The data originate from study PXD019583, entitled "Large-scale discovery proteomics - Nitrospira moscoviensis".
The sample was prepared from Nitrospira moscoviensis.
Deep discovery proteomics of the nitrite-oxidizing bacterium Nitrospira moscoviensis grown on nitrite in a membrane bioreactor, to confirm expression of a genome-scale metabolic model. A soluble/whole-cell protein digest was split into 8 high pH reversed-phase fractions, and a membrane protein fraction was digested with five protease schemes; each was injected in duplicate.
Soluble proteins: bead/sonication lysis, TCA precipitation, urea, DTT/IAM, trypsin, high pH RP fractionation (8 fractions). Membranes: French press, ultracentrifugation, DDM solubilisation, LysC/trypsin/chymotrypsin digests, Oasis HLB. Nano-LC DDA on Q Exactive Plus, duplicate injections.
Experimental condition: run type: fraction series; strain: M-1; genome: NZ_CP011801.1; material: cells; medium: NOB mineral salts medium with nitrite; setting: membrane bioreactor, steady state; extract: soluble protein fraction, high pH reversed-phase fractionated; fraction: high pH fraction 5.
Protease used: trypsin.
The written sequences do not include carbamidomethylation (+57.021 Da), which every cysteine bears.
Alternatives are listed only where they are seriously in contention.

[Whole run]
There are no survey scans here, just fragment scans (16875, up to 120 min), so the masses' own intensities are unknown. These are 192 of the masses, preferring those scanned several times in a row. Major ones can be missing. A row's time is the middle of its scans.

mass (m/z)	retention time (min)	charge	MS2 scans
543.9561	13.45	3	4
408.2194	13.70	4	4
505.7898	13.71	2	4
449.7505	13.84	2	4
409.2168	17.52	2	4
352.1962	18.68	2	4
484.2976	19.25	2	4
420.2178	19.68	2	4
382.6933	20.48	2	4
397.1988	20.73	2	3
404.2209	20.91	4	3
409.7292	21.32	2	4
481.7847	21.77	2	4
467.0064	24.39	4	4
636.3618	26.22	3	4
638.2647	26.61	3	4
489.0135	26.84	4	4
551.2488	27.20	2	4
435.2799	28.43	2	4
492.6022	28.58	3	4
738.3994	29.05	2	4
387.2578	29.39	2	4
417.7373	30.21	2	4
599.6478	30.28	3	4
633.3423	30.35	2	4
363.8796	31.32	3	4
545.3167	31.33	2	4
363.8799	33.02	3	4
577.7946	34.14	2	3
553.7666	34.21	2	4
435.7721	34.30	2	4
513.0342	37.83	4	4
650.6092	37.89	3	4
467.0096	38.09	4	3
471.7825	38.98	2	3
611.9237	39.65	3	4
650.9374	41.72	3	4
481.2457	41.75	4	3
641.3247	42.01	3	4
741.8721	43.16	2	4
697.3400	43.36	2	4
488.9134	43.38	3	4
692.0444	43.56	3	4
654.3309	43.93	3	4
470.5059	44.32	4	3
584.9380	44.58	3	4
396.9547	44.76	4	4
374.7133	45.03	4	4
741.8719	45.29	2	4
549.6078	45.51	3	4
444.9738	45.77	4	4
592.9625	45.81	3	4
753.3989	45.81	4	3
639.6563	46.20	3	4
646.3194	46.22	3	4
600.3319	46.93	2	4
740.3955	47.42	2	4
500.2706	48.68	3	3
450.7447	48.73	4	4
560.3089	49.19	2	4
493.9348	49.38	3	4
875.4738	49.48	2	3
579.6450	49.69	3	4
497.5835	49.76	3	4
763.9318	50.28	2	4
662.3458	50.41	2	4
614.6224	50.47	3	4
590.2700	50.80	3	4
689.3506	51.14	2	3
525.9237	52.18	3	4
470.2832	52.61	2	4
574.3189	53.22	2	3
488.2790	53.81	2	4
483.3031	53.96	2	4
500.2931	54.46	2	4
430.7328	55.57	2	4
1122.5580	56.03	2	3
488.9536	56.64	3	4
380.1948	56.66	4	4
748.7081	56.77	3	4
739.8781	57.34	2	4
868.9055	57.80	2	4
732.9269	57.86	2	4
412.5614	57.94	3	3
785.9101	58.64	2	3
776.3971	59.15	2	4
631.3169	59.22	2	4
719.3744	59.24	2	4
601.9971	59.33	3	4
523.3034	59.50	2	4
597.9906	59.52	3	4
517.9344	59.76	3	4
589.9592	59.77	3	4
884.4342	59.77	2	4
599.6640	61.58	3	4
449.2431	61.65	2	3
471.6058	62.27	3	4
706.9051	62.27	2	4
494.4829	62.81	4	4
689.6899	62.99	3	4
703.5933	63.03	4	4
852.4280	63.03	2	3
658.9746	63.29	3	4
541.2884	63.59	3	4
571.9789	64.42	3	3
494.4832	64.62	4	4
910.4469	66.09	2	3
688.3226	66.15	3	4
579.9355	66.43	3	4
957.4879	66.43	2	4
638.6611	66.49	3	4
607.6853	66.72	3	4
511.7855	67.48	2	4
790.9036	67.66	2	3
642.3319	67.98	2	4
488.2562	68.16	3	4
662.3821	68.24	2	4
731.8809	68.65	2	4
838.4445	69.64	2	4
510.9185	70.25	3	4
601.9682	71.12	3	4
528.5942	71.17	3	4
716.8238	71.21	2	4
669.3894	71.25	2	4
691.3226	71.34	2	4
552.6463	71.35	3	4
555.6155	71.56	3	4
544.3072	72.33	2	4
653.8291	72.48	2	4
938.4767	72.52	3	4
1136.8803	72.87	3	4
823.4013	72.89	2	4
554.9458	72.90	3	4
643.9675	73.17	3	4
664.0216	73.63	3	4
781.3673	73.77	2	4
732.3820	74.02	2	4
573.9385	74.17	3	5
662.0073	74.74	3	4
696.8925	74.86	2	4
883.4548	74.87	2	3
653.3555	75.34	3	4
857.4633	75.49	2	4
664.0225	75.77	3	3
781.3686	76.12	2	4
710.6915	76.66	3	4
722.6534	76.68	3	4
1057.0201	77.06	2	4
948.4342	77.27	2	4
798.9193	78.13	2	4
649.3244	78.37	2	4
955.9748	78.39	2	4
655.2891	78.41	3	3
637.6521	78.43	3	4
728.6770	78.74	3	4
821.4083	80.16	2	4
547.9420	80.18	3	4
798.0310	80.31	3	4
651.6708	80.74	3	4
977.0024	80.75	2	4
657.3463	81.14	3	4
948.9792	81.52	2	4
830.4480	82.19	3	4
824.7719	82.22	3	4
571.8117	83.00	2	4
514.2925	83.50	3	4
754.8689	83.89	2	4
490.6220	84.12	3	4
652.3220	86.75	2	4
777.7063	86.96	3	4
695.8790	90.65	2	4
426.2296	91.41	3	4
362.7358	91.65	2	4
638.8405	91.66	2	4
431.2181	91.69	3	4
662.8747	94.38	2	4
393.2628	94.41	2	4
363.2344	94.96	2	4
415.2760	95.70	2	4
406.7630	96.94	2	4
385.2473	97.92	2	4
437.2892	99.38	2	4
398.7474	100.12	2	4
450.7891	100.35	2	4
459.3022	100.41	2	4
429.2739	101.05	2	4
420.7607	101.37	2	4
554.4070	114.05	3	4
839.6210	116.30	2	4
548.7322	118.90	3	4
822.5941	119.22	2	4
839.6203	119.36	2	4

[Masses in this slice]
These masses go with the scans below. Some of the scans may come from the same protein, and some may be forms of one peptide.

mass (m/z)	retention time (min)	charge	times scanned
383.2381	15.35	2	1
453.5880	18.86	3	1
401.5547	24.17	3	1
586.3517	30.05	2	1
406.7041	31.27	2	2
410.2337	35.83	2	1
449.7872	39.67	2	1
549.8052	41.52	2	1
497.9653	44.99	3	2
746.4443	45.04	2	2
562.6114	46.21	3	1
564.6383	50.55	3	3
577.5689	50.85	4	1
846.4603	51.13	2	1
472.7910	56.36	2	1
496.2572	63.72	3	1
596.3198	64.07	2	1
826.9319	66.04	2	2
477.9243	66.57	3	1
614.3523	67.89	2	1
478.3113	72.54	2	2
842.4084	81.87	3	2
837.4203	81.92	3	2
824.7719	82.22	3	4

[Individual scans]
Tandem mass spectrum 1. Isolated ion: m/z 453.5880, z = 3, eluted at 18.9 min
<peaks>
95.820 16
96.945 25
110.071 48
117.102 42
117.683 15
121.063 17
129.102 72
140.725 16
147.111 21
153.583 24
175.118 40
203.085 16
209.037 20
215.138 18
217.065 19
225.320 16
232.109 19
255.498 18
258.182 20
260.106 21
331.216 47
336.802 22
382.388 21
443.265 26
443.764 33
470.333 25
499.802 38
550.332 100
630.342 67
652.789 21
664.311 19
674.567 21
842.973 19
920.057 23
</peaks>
Best hit: VCTLLSKPERR
Probability correct: 99%
Also possible: none close
Peak assignments: 175.118 [y1+], 331.216 [y2+], 443.265 [y7++], 499.802 [y8++], 550.332 [y9++], 630.342 [y10++], 260.106 [b2+], 232.109 [a2+]

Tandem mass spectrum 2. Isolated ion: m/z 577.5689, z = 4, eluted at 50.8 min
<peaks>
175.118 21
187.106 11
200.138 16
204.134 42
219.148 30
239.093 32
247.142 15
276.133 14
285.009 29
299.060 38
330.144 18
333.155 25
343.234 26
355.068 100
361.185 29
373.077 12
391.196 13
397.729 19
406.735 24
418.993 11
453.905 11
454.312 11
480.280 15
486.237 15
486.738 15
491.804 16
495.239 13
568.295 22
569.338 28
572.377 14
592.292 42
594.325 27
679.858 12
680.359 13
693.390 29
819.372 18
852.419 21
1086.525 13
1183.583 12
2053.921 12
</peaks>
Best hit: RAIIDKDVVIPPHTEIGYNR via the M+1 peak
Probability correct: 90%
Also possible: none close
Peak assignments: 175.118 [y1+], 852.419 [y7+], 495.239 [y8++], 1086.525 [y9+], 1183.583 [y10+], 592.292 [y10++], 454.312 [b4+], 569.338 [b5+], 406.735 [b7++], 486.237 [y8-H2O++], 219.148 [b4-NH3++], 397.729 [b7-H2O++], 486.738 [y8-H2O++ M+1]

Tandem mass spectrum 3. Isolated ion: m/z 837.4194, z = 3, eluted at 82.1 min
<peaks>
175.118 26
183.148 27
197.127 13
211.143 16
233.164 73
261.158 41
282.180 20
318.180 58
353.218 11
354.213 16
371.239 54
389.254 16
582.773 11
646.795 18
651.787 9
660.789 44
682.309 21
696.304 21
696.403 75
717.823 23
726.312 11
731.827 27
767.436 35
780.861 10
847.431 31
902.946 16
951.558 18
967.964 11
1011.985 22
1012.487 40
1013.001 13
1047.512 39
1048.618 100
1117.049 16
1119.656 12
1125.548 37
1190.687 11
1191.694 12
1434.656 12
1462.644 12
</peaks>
Best hit: FLGVAAEEPAPAEAAPLAAPVEPVR + a calcium ion in place of two protons (+37.947 Da) (site open)
Probability correct: 90%
Also possible: none close
Peak assignments: 175.118 [y1+], 371.239 [y3+], 696.403 [y6+], 767.436 [y7+], 951.558 [y9+], 1048.618 [y10+], 1119.656 [y11+], 1190.687 [y12+], 1011.985 [y20++], 1047.512 [y21++], 1125.548 [y23++], 261.158 [b2+], 318.180 [b3+], 726.312 [b7+], 1462.644 [b15+], 354.213 [y3-NH3+], 967.964 [y19-NH3++], 1117.049 [y23-NH3++], 233.164 [a2+], 1434.656 [a15+], 183.148 [PL-CO internal], 197.127 [PV internal], 211.143 [PL internal], 282.180 [APL internal], 353.218 [AAPL internal], 1012.487 [y20++ M+1], 1191.694 [y12+ M+1]

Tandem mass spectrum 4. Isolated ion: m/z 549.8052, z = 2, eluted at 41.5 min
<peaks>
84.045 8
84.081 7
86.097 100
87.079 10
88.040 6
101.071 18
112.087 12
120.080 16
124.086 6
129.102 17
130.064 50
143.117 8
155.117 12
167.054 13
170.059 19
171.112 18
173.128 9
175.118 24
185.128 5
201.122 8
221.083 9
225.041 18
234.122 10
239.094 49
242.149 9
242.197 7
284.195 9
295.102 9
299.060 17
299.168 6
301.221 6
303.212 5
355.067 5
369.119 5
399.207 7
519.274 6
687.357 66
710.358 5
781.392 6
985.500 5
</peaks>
Best hit: IGLQPAGGMVR
Probability correct: 99%
Also possible: none close
Peak assignments: 175.118 [y1+], 687.357 [y7+], 171.112 [b2+], 284.195 [b3+], 143.117 [a2+], 299.168 [GLQ internal], 84.045 [imm(Q-NH3)], 86.097 [imm(L/I)], 101.071 [imm(Q)], 112.087 [imm(R-NH3)]

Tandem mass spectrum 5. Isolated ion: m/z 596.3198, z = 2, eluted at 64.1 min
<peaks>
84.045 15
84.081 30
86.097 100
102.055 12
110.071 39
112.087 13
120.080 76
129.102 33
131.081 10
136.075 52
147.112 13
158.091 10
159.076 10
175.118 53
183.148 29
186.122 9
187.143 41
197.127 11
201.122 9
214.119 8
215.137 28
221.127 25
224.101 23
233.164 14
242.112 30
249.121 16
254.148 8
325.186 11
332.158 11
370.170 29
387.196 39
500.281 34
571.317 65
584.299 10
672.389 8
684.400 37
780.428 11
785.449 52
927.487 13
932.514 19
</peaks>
Best hit: GTTFTLALPDR
Probability correct: 99%
Also possible: none close
Peak assignments: 175.118 [y1+], 387.196 [y3+], 500.281 [y4+], 571.317 [y5+], 684.400 [y6+], 785.449 [y7+], 932.514 [y8+], 159.076 [b2+], 158.091 [y1-NH3+], 370.170 [y3-NH3+], 242.112 [b3-H2O+], 131.081 [a2+], 187.143 [TL-CO internal], 197.127 [TL-H2O internal], 215.137 [TL internal], 221.127 [TF-CO internal], 249.121 [TF internal], 86.097 [imm(L/I)], 112.087 [imm(R-NH3)], 120.080 [imm(F)]

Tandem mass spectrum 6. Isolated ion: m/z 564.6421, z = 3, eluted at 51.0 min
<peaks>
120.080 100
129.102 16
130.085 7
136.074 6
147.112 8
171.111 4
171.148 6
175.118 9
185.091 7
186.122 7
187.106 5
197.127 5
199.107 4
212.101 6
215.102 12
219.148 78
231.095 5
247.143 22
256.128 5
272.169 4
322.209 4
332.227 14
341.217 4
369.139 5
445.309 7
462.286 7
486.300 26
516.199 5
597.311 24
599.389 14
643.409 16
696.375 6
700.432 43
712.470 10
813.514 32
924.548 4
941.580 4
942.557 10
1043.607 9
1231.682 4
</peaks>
Best hit: FVVDSTTEIGPTIGKK
Probability correct: 99%
Also possible: none close
Peak assignments: 147.112 [y1+], 332.227 [y3+], 445.309 [y4+], 643.409 [y6+], 322.209 [y6++], 700.432 [y7+], 813.514 [y8+], 942.557 [y9+], 1043.607 [y10+], 1231.682 [y12+], 247.143 [b2+], 129.102 [y1-H2O+], 130.085 [y1-NH3+], 924.548 [y9-H2O+], 219.148 [a2+], 171.111 [IG internal], 186.122 [GK internal], 187.106 [VD-CO internal], 199.107 [PT internal], 215.102 [VD internal], 231.095 [TE internal], 256.128 [GPT internal], 120.080 [imm(F)]

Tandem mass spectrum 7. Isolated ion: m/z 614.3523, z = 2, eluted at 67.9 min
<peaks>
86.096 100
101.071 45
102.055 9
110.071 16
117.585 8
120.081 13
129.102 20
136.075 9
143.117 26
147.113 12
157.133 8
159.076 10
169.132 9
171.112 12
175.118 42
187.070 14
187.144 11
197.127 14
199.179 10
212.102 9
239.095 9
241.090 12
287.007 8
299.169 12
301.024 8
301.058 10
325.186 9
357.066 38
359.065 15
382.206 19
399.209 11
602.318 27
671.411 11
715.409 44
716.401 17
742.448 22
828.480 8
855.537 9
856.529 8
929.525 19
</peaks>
Best hit: GLQTIIAQVER
Probability correct: 99%
Also possible: none close
Peak assignments: 175.118 [y1+], 602.318 [y5+], 715.409 [y6+], 828.480 [y7+], 929.525 [y8+], 171.112 [b2+], 299.169 [b3+], 382.206 [b4-H2O+], 143.117 [a2+], 86.096 [imm(L/I)], 101.071 [imm(Q)], 102.055 [imm(E)]

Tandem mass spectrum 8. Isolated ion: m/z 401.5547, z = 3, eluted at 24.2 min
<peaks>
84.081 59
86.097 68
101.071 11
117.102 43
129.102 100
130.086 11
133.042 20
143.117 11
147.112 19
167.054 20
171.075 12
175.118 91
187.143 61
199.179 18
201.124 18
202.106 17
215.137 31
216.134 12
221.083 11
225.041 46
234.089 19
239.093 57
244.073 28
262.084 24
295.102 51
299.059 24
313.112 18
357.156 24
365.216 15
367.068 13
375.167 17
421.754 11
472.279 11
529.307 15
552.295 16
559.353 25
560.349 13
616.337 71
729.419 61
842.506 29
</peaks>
Compared with scan 1, this peptide measures about 156.10 Da lighter. Shared peaks include scan 1's y1+. Moved by the same mass, divided by the ion's charge: that scan's y7++ to 365.216 (y6++ here), y8++ to 421.754 (y7++ here), y9++ to 472.279 (y8++ here), y10++ to 552.295 (y9++ here).
Best hit: VCTLLSKPER
Probability correct: 99%
Also possible: none close
Peak assignments: 175.118 [y1+], 529.307 [y4+], 616.337 [y5+], 729.419 [y6+], 365.216 [y6++], 842.506 [y7+], 421.754 [y7++], 472.279 [y8++], 552.295 [y9++], 357.156 [CTL-H2O internal], 375.167 [CTL internal], 84.081 [imm(K-NH3)], 86.097 [imm(L/I)], 133.042 [imm(C(cam))]

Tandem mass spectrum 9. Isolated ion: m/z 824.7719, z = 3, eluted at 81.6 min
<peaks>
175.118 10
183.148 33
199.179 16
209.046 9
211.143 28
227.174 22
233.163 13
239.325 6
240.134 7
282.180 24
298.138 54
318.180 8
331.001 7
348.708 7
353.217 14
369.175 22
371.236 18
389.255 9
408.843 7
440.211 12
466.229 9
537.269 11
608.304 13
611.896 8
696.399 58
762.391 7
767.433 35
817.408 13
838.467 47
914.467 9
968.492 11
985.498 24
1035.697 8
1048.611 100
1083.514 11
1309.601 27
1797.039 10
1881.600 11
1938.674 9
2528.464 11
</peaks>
Compared with scan 3, the neutral mass is about 37.94 Da lighter. Shared peaks include scan 3's b3+, y1+, y3+, y6+, y7+ and y10+.
Best hit: FLGVAAEEPAPAEAAPLAAPVEPVR
Probability correct: 90%
Also possible: none close
Peak assignments: 175.118 [y1+], 371.236 [y3+], 696.399 [y6+], 348.708 [y6++], 767.433 [y7+], 838.467 [y8+], 1048.611 [y10+], 318.180 [b3+], 817.408 [b8+], 914.467 [b9+], 985.498 [b10+], 233.163 [a2+], 183.148 [PL-CO internal], 211.143 [PL internal], 240.134 [APA internal], 282.180 [APL internal], 298.138 [EPA internal], 353.217 [AAPL internal], 369.175 [APAE internal], 440.211 [PAEAA internal], 466.229 [PAPAE internal]

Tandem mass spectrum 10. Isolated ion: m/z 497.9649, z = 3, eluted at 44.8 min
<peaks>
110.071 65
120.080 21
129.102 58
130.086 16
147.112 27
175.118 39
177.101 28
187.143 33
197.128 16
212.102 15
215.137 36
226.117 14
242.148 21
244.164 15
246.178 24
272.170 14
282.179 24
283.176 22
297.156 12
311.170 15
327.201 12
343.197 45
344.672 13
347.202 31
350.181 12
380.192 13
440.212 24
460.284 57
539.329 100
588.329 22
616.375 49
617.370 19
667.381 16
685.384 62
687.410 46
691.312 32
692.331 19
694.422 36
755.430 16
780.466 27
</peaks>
Best hit: IGNKPIAIPGGVEVK
Probability correct: 90%
Also possible: none close
Peak assignments: 147.112 [y1+], 246.178 [y2+], 588.329 [y6+], 685.384 [y7+], 343.197 [y7++], 694.422 [b7+], 129.102 [y1-H2O+], 130.086 [y1-NH3+], 667.381 [y7-H2O+], 780.466 [y8-H2O+], 212.102 [PGG internal], 282.179 [PIA internal], 311.170 [PGGV internal], 440.212 [PGGVE internal]

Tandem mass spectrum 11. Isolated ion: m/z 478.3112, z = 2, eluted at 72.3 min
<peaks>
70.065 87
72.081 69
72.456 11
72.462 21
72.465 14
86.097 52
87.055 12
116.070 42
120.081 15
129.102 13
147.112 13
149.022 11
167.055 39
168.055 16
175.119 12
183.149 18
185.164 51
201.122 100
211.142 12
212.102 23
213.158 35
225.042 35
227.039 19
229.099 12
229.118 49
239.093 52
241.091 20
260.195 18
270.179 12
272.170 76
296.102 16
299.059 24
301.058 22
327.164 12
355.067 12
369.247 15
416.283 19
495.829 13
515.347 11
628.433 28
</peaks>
Best hit: DLVLVGVLK
Probability correct: 99%
Also possible: none close
Peak assignments: 147.112 [y1+], 260.195 [y2+], 416.283 [y4+], 515.347 [y5+], 628.433 [y6+], 229.118 [b2+], 129.102 [y1-H2O+], 201.122 [a2+], 270.179 [LVG internal], 369.247 [VLVG internal], 72.081 [imm(V)], 86.097 [imm(L/I)]

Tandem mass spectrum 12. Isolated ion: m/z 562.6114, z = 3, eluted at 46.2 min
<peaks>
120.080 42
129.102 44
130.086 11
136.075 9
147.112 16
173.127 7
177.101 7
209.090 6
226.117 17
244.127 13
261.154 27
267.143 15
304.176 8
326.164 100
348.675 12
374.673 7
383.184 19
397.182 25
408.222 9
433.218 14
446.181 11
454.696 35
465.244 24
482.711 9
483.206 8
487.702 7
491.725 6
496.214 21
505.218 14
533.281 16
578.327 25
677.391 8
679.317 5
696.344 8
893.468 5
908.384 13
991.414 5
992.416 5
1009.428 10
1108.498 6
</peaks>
Best hit: no reliable match

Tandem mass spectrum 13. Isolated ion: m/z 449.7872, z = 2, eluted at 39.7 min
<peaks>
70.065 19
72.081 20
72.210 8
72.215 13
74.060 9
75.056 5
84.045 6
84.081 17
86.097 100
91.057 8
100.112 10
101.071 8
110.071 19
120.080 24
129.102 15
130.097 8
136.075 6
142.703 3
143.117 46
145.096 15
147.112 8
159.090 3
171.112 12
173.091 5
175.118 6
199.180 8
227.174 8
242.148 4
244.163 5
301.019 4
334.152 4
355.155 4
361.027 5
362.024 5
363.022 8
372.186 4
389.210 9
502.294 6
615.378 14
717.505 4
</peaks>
Best hit: GIILLNQK
Probability correct: 99%
Also possible: none close
Peak assignments: 147.112 [y1+], 389.210 [y3+], 502.294 [y4+], 615.378 [y5+], 171.112 [b2+], 129.102 [y1-H2O+], 372.186 [y3-NH3+], 143.117 [a2+], 199.180 [II-CO internal], 227.174 [II internal], 84.045 [imm(Q-NH3)], 84.081 [imm(K-NH3)], 86.097 [imm(L/I)], 101.071 [imm(Q)]

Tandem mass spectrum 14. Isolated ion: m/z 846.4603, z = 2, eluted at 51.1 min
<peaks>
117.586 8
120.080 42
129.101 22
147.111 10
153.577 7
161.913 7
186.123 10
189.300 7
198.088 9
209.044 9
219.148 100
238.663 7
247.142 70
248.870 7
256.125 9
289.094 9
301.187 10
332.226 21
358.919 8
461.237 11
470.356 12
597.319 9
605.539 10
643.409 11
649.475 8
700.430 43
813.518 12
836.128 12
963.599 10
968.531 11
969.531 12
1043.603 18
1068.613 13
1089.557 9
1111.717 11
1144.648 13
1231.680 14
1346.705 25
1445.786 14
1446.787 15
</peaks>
Same neutral mass as scan 6, at another charge and at about the same time. The peaks in common include scan 6's b2+, y1+, y3+, y6+, y7+, y8+, y10+ and y12+.
Best hit: FVVDSTTEIGPTIGKK
Probability correct: 99%
Also possible: none close
Peak assignments: 147.111 [y1+], 332.226 [y3+], 643.409 [y6+], 700.430 [y7+], 813.518 [y8+], 1043.603 [y10+], 1144.648 [y11+], 1231.680 [y12+], 1346.705 [y13+], 1445.786 [y14+], 247.142 [b2+], 461.237 [b4+], 129.101 [y1-H2O+], 219.148 [a2+], 186.123 [GK internal], 256.125 [GPT internal], 120.080 [imm(F)], 1446.787 [y14+ M+1]

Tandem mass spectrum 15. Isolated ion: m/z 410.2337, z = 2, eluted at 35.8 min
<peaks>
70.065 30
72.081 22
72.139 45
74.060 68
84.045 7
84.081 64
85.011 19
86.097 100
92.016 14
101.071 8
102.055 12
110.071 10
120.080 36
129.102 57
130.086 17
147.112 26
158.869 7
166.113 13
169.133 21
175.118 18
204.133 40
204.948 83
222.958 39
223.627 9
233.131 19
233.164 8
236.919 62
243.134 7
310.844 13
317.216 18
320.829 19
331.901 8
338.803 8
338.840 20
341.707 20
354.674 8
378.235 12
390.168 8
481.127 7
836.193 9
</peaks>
Best hit: M(ox)LEILGK
Probability correct: 95%
Also possible: none close
Peak assignments: 147.112 [y1+], 204.133 [y2+], 317.216 [y3+], 390.168 [b3+], 129.102 [y1-H2O+], 130.086 [y1-NH3+], 233.131 [a2+], 378.235 [precursor-CH4SO++], 84.045 [imm(E-H2O)], 84.081 [imm(K-NH3)], 86.097 [imm(L/I)], 102.055 [imm(E)]

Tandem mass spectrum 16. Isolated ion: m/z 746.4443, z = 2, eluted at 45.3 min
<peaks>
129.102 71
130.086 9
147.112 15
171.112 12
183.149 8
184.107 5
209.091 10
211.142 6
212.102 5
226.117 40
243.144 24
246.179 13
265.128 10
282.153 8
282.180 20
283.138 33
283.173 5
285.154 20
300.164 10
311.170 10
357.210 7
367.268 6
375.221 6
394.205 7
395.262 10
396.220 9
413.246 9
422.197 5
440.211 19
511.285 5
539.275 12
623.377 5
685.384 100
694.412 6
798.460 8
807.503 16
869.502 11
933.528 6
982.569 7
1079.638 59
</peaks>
The same neutral mass as scan 10, in a different charge state and at about the same time. Shared peaks include scan 10's y1+, y2+ and y7+.
Best hit: IGNKPIAIPGGVEVK
Probability correct: 99%
Also possible: none close
Peak assignments: 147.112 [y1+], 246.179 [y2+], 375.221 [y3+], 685.384 [y7+], 798.460 [y8+], 869.502 [y9+], 1079.638 [y11+], 171.112 [b2+], 285.154 [b3+], 413.246 [b4+], 623.377 [b6+], 807.503 [b8+], 129.102 [y1-H2O+], 130.086 [y1-NH3+], 357.210 [y3-H2O+], 396.220 [b4-NH3+], 183.149 [PI-CO internal], 211.142 [PI internal], 212.102 [PGG internal], 243.144 [NK internal], 282.180 [PIA internal], 300.164 [GNK internal], 311.170 [PGGV internal], 395.262 [PIAI internal], 440.211 [PGGVE internal], 539.275 [PGGVEV internal]

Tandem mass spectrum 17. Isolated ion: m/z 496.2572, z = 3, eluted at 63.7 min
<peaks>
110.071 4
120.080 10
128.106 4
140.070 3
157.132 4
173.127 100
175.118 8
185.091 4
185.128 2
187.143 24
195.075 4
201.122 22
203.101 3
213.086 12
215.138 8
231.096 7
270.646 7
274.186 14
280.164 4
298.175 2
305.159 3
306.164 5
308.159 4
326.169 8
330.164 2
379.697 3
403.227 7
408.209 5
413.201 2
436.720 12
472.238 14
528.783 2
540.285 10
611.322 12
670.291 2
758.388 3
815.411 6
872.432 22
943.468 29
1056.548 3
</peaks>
Best hit: SLETIAGGFAHEVR
Probability correct: 99%
Also possible: none close
Peak assignments: 175.118 [y1+], 274.186 [y2+], 403.227 [y3+], 540.285 [y4+], 270.646 [y4++], 611.322 [y5+], 306.164 [y5++], 758.388 [y6+], 379.697 [y6++], 815.411 [y7+], 408.209 [y7++], 872.432 [y8+], 436.720 [y8++], 943.468 [y9+], 472.238 [y9++], 1056.548 [y10+], 528.783 [y10++], 201.122 [b2+], 330.164 [b3+], 413.201 [b4-H2O+], 173.127 [a2+], 157.132 [IA-CO internal], 185.128 [IA internal], 187.143 [TI-CO internal], 203.101 [ET-CO internal], 213.086 [ET-H2O internal], 215.138 [TI internal], 231.096 [ET internal], 110.071 [imm(H)], 120.080 [imm(F)]

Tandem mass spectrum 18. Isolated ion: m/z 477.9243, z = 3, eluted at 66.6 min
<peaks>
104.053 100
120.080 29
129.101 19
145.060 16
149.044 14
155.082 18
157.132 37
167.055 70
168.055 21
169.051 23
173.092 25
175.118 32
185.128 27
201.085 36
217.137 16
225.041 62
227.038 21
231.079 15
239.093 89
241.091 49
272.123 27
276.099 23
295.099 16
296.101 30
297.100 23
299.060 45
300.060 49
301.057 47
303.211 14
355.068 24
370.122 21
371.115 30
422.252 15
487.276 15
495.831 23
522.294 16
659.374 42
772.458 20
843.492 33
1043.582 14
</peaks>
Best hit: SGMLAEALNEIKR
Probability correct: 99%
Also possible: none close
Peak assignments: 175.118 [y1+], 303.211 [y2+], 659.374 [y5+], 772.458 [y6+], 843.492 [y7+], 422.252 [y7++], 1043.582 [y9+], 522.294 [y9++], 145.060 [b2+], 276.099 [b3+], 272.123 [AEA internal], 104.053 [imm(M)]

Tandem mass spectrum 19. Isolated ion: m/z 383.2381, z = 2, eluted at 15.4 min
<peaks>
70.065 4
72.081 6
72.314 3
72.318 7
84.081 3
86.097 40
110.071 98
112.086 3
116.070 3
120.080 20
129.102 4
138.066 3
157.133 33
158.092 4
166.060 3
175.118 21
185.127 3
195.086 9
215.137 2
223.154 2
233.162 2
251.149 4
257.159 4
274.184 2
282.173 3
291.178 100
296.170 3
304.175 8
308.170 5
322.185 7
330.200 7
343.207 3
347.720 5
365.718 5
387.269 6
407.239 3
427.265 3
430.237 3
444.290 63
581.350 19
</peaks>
Best hit: ALHGLVR
Probability correct: 99%
Also possible: none close
Peak assignments: 175.118 [y1+], 274.184 [y2+], 387.269 [y3+], 444.290 [y4+], 581.350 [y5+], 291.178 [y5++], 347.720 [y6++], 185.127 [b2+], 322.185 [b3+], 158.092 [y1-NH3+], 257.159 [y2-NH3+], 427.265 [y4-NH3+], 304.175 [b3-H2O+], 157.133 [a2+], 195.086 [HG internal], 223.154 [LH-CO internal], 251.149 [LH internal], 308.170 [LHG internal], 407.239 [HGLV internal], 72.081 [imm(V)], 86.097 [imm(L/I)], 110.071 [imm(H)], 112.086 [imm(R-NH3)]

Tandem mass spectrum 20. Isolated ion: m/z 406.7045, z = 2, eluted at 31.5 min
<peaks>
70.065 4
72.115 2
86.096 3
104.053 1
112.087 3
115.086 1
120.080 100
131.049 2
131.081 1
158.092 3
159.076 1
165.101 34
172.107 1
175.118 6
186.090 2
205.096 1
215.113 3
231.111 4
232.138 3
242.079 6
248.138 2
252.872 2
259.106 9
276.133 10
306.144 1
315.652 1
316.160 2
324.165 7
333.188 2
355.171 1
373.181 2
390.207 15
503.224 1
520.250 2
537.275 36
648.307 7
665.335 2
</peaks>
Best hit: FQFGTGR
Probability correct: 99%
Also possible: none close
Peak assignments: 175.118 [y1+], 232.138 [y2+], 333.188 [y3+], 390.207 [y4+], 537.275 [y5+], 665.335 [y6+], 276.133 [b2+], 158.092 [y1-NH3+], 215.113 [y2-NH3+], 316.160 [y3-NH3+], 373.181 [y4-NH3+], 520.250 [y5-NH3+], 648.307 [y6-NH3+], 324.165 [y6-H2O++], 259.106 [b2-NH3+], 248.138 [a2+], 131.081 [GT-CO internal], 159.076 [GT internal], 205.096 [FG internal], 306.144 [FGT internal], 112.087 [imm(R-NH3)], 120.080 [imm(F)]

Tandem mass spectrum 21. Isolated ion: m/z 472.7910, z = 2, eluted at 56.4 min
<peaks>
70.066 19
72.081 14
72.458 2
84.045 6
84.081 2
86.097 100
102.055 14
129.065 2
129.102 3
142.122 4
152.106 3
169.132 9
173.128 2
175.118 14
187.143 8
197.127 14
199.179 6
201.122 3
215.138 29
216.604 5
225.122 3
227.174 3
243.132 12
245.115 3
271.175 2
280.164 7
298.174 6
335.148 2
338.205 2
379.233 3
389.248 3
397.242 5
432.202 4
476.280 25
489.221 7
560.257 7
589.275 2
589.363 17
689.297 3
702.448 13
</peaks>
Best hit: ELLLSTLR
Probability correct: 99%
Also possible: none close
Peak assignments: 175.118 [y1+], 389.248 [y3+], 476.280 [y4+], 589.363 [y5+], 702.448 [y6+], 243.132 [b2+], 271.175 [y2-NH3+], 225.122 [b2-H2O+], 338.205 [b3-H2O+], 102.055 [a1+], 215.138 [a2+], 173.128 [LS-CO internal], 199.179 [LL-CO internal], 201.122 [LS internal], 227.174 [LL internal], 84.045 [imm(E-H2O)], 86.097 [imm(L/I)]
Probable co-eluting peptide: LTPVTVIEAGPCR [z=3] - 335.148 [y2+], 432.202 [y3+], 489.221 [y4+], 560.257 [y5+], 689.297 [y6+]

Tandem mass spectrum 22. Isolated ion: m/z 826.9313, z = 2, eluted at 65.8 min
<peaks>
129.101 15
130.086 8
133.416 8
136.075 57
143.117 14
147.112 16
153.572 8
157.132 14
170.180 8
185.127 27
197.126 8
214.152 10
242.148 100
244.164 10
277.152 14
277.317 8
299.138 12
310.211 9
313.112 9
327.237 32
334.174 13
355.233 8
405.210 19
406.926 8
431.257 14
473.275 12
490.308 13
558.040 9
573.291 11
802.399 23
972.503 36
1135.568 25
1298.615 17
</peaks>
Best hit: LAGLYYGLGDQANAVK
Probability correct: 99%
Also possible: none close
Peak assignments: 147.112 [y1+], 431.257 [y4+], 802.399 [y8+], 972.503 [y10+], 1135.568 [y11+], 1298.615 [y12+], 185.127 [b2+], 242.148 [b3+], 355.233 [b4+], 129.101 [y1-H2O+], 130.086 [y1-NH3+], 157.132 [a2+], 214.152 [a3+], 327.237 [a4+], 277.152 [LY internal], 334.174 [GLY internal], 405.210 [AGLY internal], 136.075 [imm(Y)]

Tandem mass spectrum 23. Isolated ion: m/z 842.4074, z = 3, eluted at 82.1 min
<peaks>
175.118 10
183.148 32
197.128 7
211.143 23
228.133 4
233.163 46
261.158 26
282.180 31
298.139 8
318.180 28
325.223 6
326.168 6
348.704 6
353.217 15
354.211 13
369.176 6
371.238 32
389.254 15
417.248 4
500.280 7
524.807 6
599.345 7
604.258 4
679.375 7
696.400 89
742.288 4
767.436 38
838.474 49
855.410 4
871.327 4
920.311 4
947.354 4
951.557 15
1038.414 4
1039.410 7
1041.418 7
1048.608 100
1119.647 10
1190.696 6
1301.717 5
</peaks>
Relative to scan 9, the neutral mass is about 52.91 Da heavier. The peaks in common include that scan's b3+, y1+, y3+, y6+, y6++, y7+, y8+ and y10+. Shifted by that mass: that scan's b10+ to 1038.414.
Best hit: FLGVAAEEPAPAEAAPLAAPVEPVR with an iron(III) ion in place of three protons (+52.911 Da) (unlocalised)
Probability correct: 90%
Also possible: none close
Peak assignments: 175.118 [y1+], 371.238 [y3+], 500.280 [y4+], 599.345 [y5+], 696.400 [y6+], 348.704 [y6++], 767.436 [y7+], 838.474 [y8+], 951.557 [y9+], 1048.608 [y10+], 524.807 [y10++], 1119.647 [y11+], 261.158 [b2+], 318.180 [b3+], 417.248 [b4+], 1038.414 [b10+], 354.211 [y3-NH3+], 679.375 [y6-NH3+], 1301.717 [y13-H2O+], 233.163 [a2+], 389.254 [a4+], 183.148 [PL-CO internal], 197.128 [PV internal], 211.143 [PL internal], 228.133 [GVA internal], 282.180 [APL internal], 298.139 [EPA internal], 326.168 [PVE internal], 353.217 [AAPL internal], 369.176 [APAE internal]

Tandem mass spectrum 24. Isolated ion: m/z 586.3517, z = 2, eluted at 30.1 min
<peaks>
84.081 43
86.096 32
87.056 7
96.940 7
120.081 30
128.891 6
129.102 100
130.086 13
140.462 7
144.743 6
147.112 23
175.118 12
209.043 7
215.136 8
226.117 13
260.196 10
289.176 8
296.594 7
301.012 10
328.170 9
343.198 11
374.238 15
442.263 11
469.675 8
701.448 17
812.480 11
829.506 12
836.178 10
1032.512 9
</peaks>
Best hit: VDKQTIINIK
Probability correct: 99%
Also possible: none close
Peak assignments: 147.112 [y1+], 260.196 [y2+], 374.238 [y3+], 701.448 [y6+], 829.506 [y7+], 343.198 [b3+], 129.102 [y1-H2O+], 130.086 [y1-NH3+], 812.480 [y7-NH3+], 442.263 [TIIN internal], 84.081 [imm(K-NH3)], 86.096 [imm(L/I)], 87.056 [imm(N)]

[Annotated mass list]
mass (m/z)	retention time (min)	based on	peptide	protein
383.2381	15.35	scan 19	ALHGLVR	rplF
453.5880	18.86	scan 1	VCTLLSKPERR	hpt
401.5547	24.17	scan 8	VCTLLSKPER	hpt
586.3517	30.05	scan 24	VDKQTIINIK	rplF
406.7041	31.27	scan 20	FQFGTGR	rpmC
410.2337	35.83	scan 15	M(ox)LEILGK	secF
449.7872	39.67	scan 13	GIILLNQK	Uncharacterized protein (A0A0K2GH35)
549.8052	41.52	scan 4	IGLQPAGGMVR	histidine kinase (A0A0K2GHE1)
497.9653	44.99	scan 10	IGNKPIAIPGGVEVK	rplF
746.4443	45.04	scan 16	IGNKPIAIPGGVEVK	rplF
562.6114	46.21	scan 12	no label	-
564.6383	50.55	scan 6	FVVDSTTEIGPTIGKK	secF
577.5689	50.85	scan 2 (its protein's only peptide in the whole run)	RAIIDKDVVIPPHTEIGYNR via the M+1 peak	glgC1 (rests on one peptide)
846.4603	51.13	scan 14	FVVDSTTEIGPTIGKK	secF
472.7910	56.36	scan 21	ELLLSTLR	histidine kinase (A0A0K2GHE1)
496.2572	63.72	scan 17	SLETIAGGFAHEVR	histidine kinase (A0A0K2GAB1)
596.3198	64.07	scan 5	GTTFTLALPDR	histidine kinase (A0A0K2GAB1)
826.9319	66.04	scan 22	LAGLYYGLGDQANAVK	Uncharacterized protein (A0A0K2GH35)
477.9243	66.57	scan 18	SGMLAEALNEIKR	Uncharacterized protein (A0A0K2GH35)
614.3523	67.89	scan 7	GLQTIIAQVER	histidine kinase (A0A0K2GHE1)
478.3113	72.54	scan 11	DLVLVGVLK	hpt
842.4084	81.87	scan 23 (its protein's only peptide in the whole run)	FLGVAAEEPAPAEAAPLAAPVEPVR plus an iron(III) ion in place of three protons (+52.911 Da), site not determined	Uncharacterized protein (A0A0K2G6M7) (rests on one peptide)
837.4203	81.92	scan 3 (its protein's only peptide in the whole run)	FLGVAAEEPAPAEAAPLAAPVEPVR plus a calcium ion in place of two protons (+37.947 Da), site not determined	Uncharacterized protein (A0A0K2G6M7) (rests on one peptide)
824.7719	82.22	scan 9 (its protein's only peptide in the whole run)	FLGVAAEEPAPAEAAPLAAPVEPVR	Uncharacterized protein (A0A0K2G6M7) (rests on one peptide)

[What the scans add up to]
- Scans 1, 8 and 11: 3 peptides of Hypoxanthine phosphoribosyltransferase (hpt, A0A0K2GBF0). These scans cover residues 34-42 and 124-134 of its 180 residues.
- Scans 4, 7 and 21: 3 peptides of histidine kinase (NITMOv2_3991, A0A0K2GHE1). These scans cover residues 152-159, 453-463 and 550-560 of its 637 residues.
- Scans 5 and 17: 2 peptides of histidine kinase (NITMOv2_1387, A0A0K2GAB1). These scans cover residues 485-498 and 699-709 of its 747 residues.
- Scans 6, 14 and 15: 2 peptides of Protein-export membrane protein SecF (secF, A0A0K2GGR1). These scans cover residues 1-7 and 121-136 of its 305 residues.
- Scans 10, 16, 19 and 24: 3 peptides of Large ribosomal subunit protein uL6 (rplF, A0A0K2G9V7). These scans cover residues 4-18, 63-69 and 125-134 of its 178 residues.
- Scans 13, 18 and 22: 3 peptides of Uncharacterized protein (NITMOv2_3773, A0A0K2GH35). These scans cover residues 82-97, 151-158 and 499-511 of its 592 residues.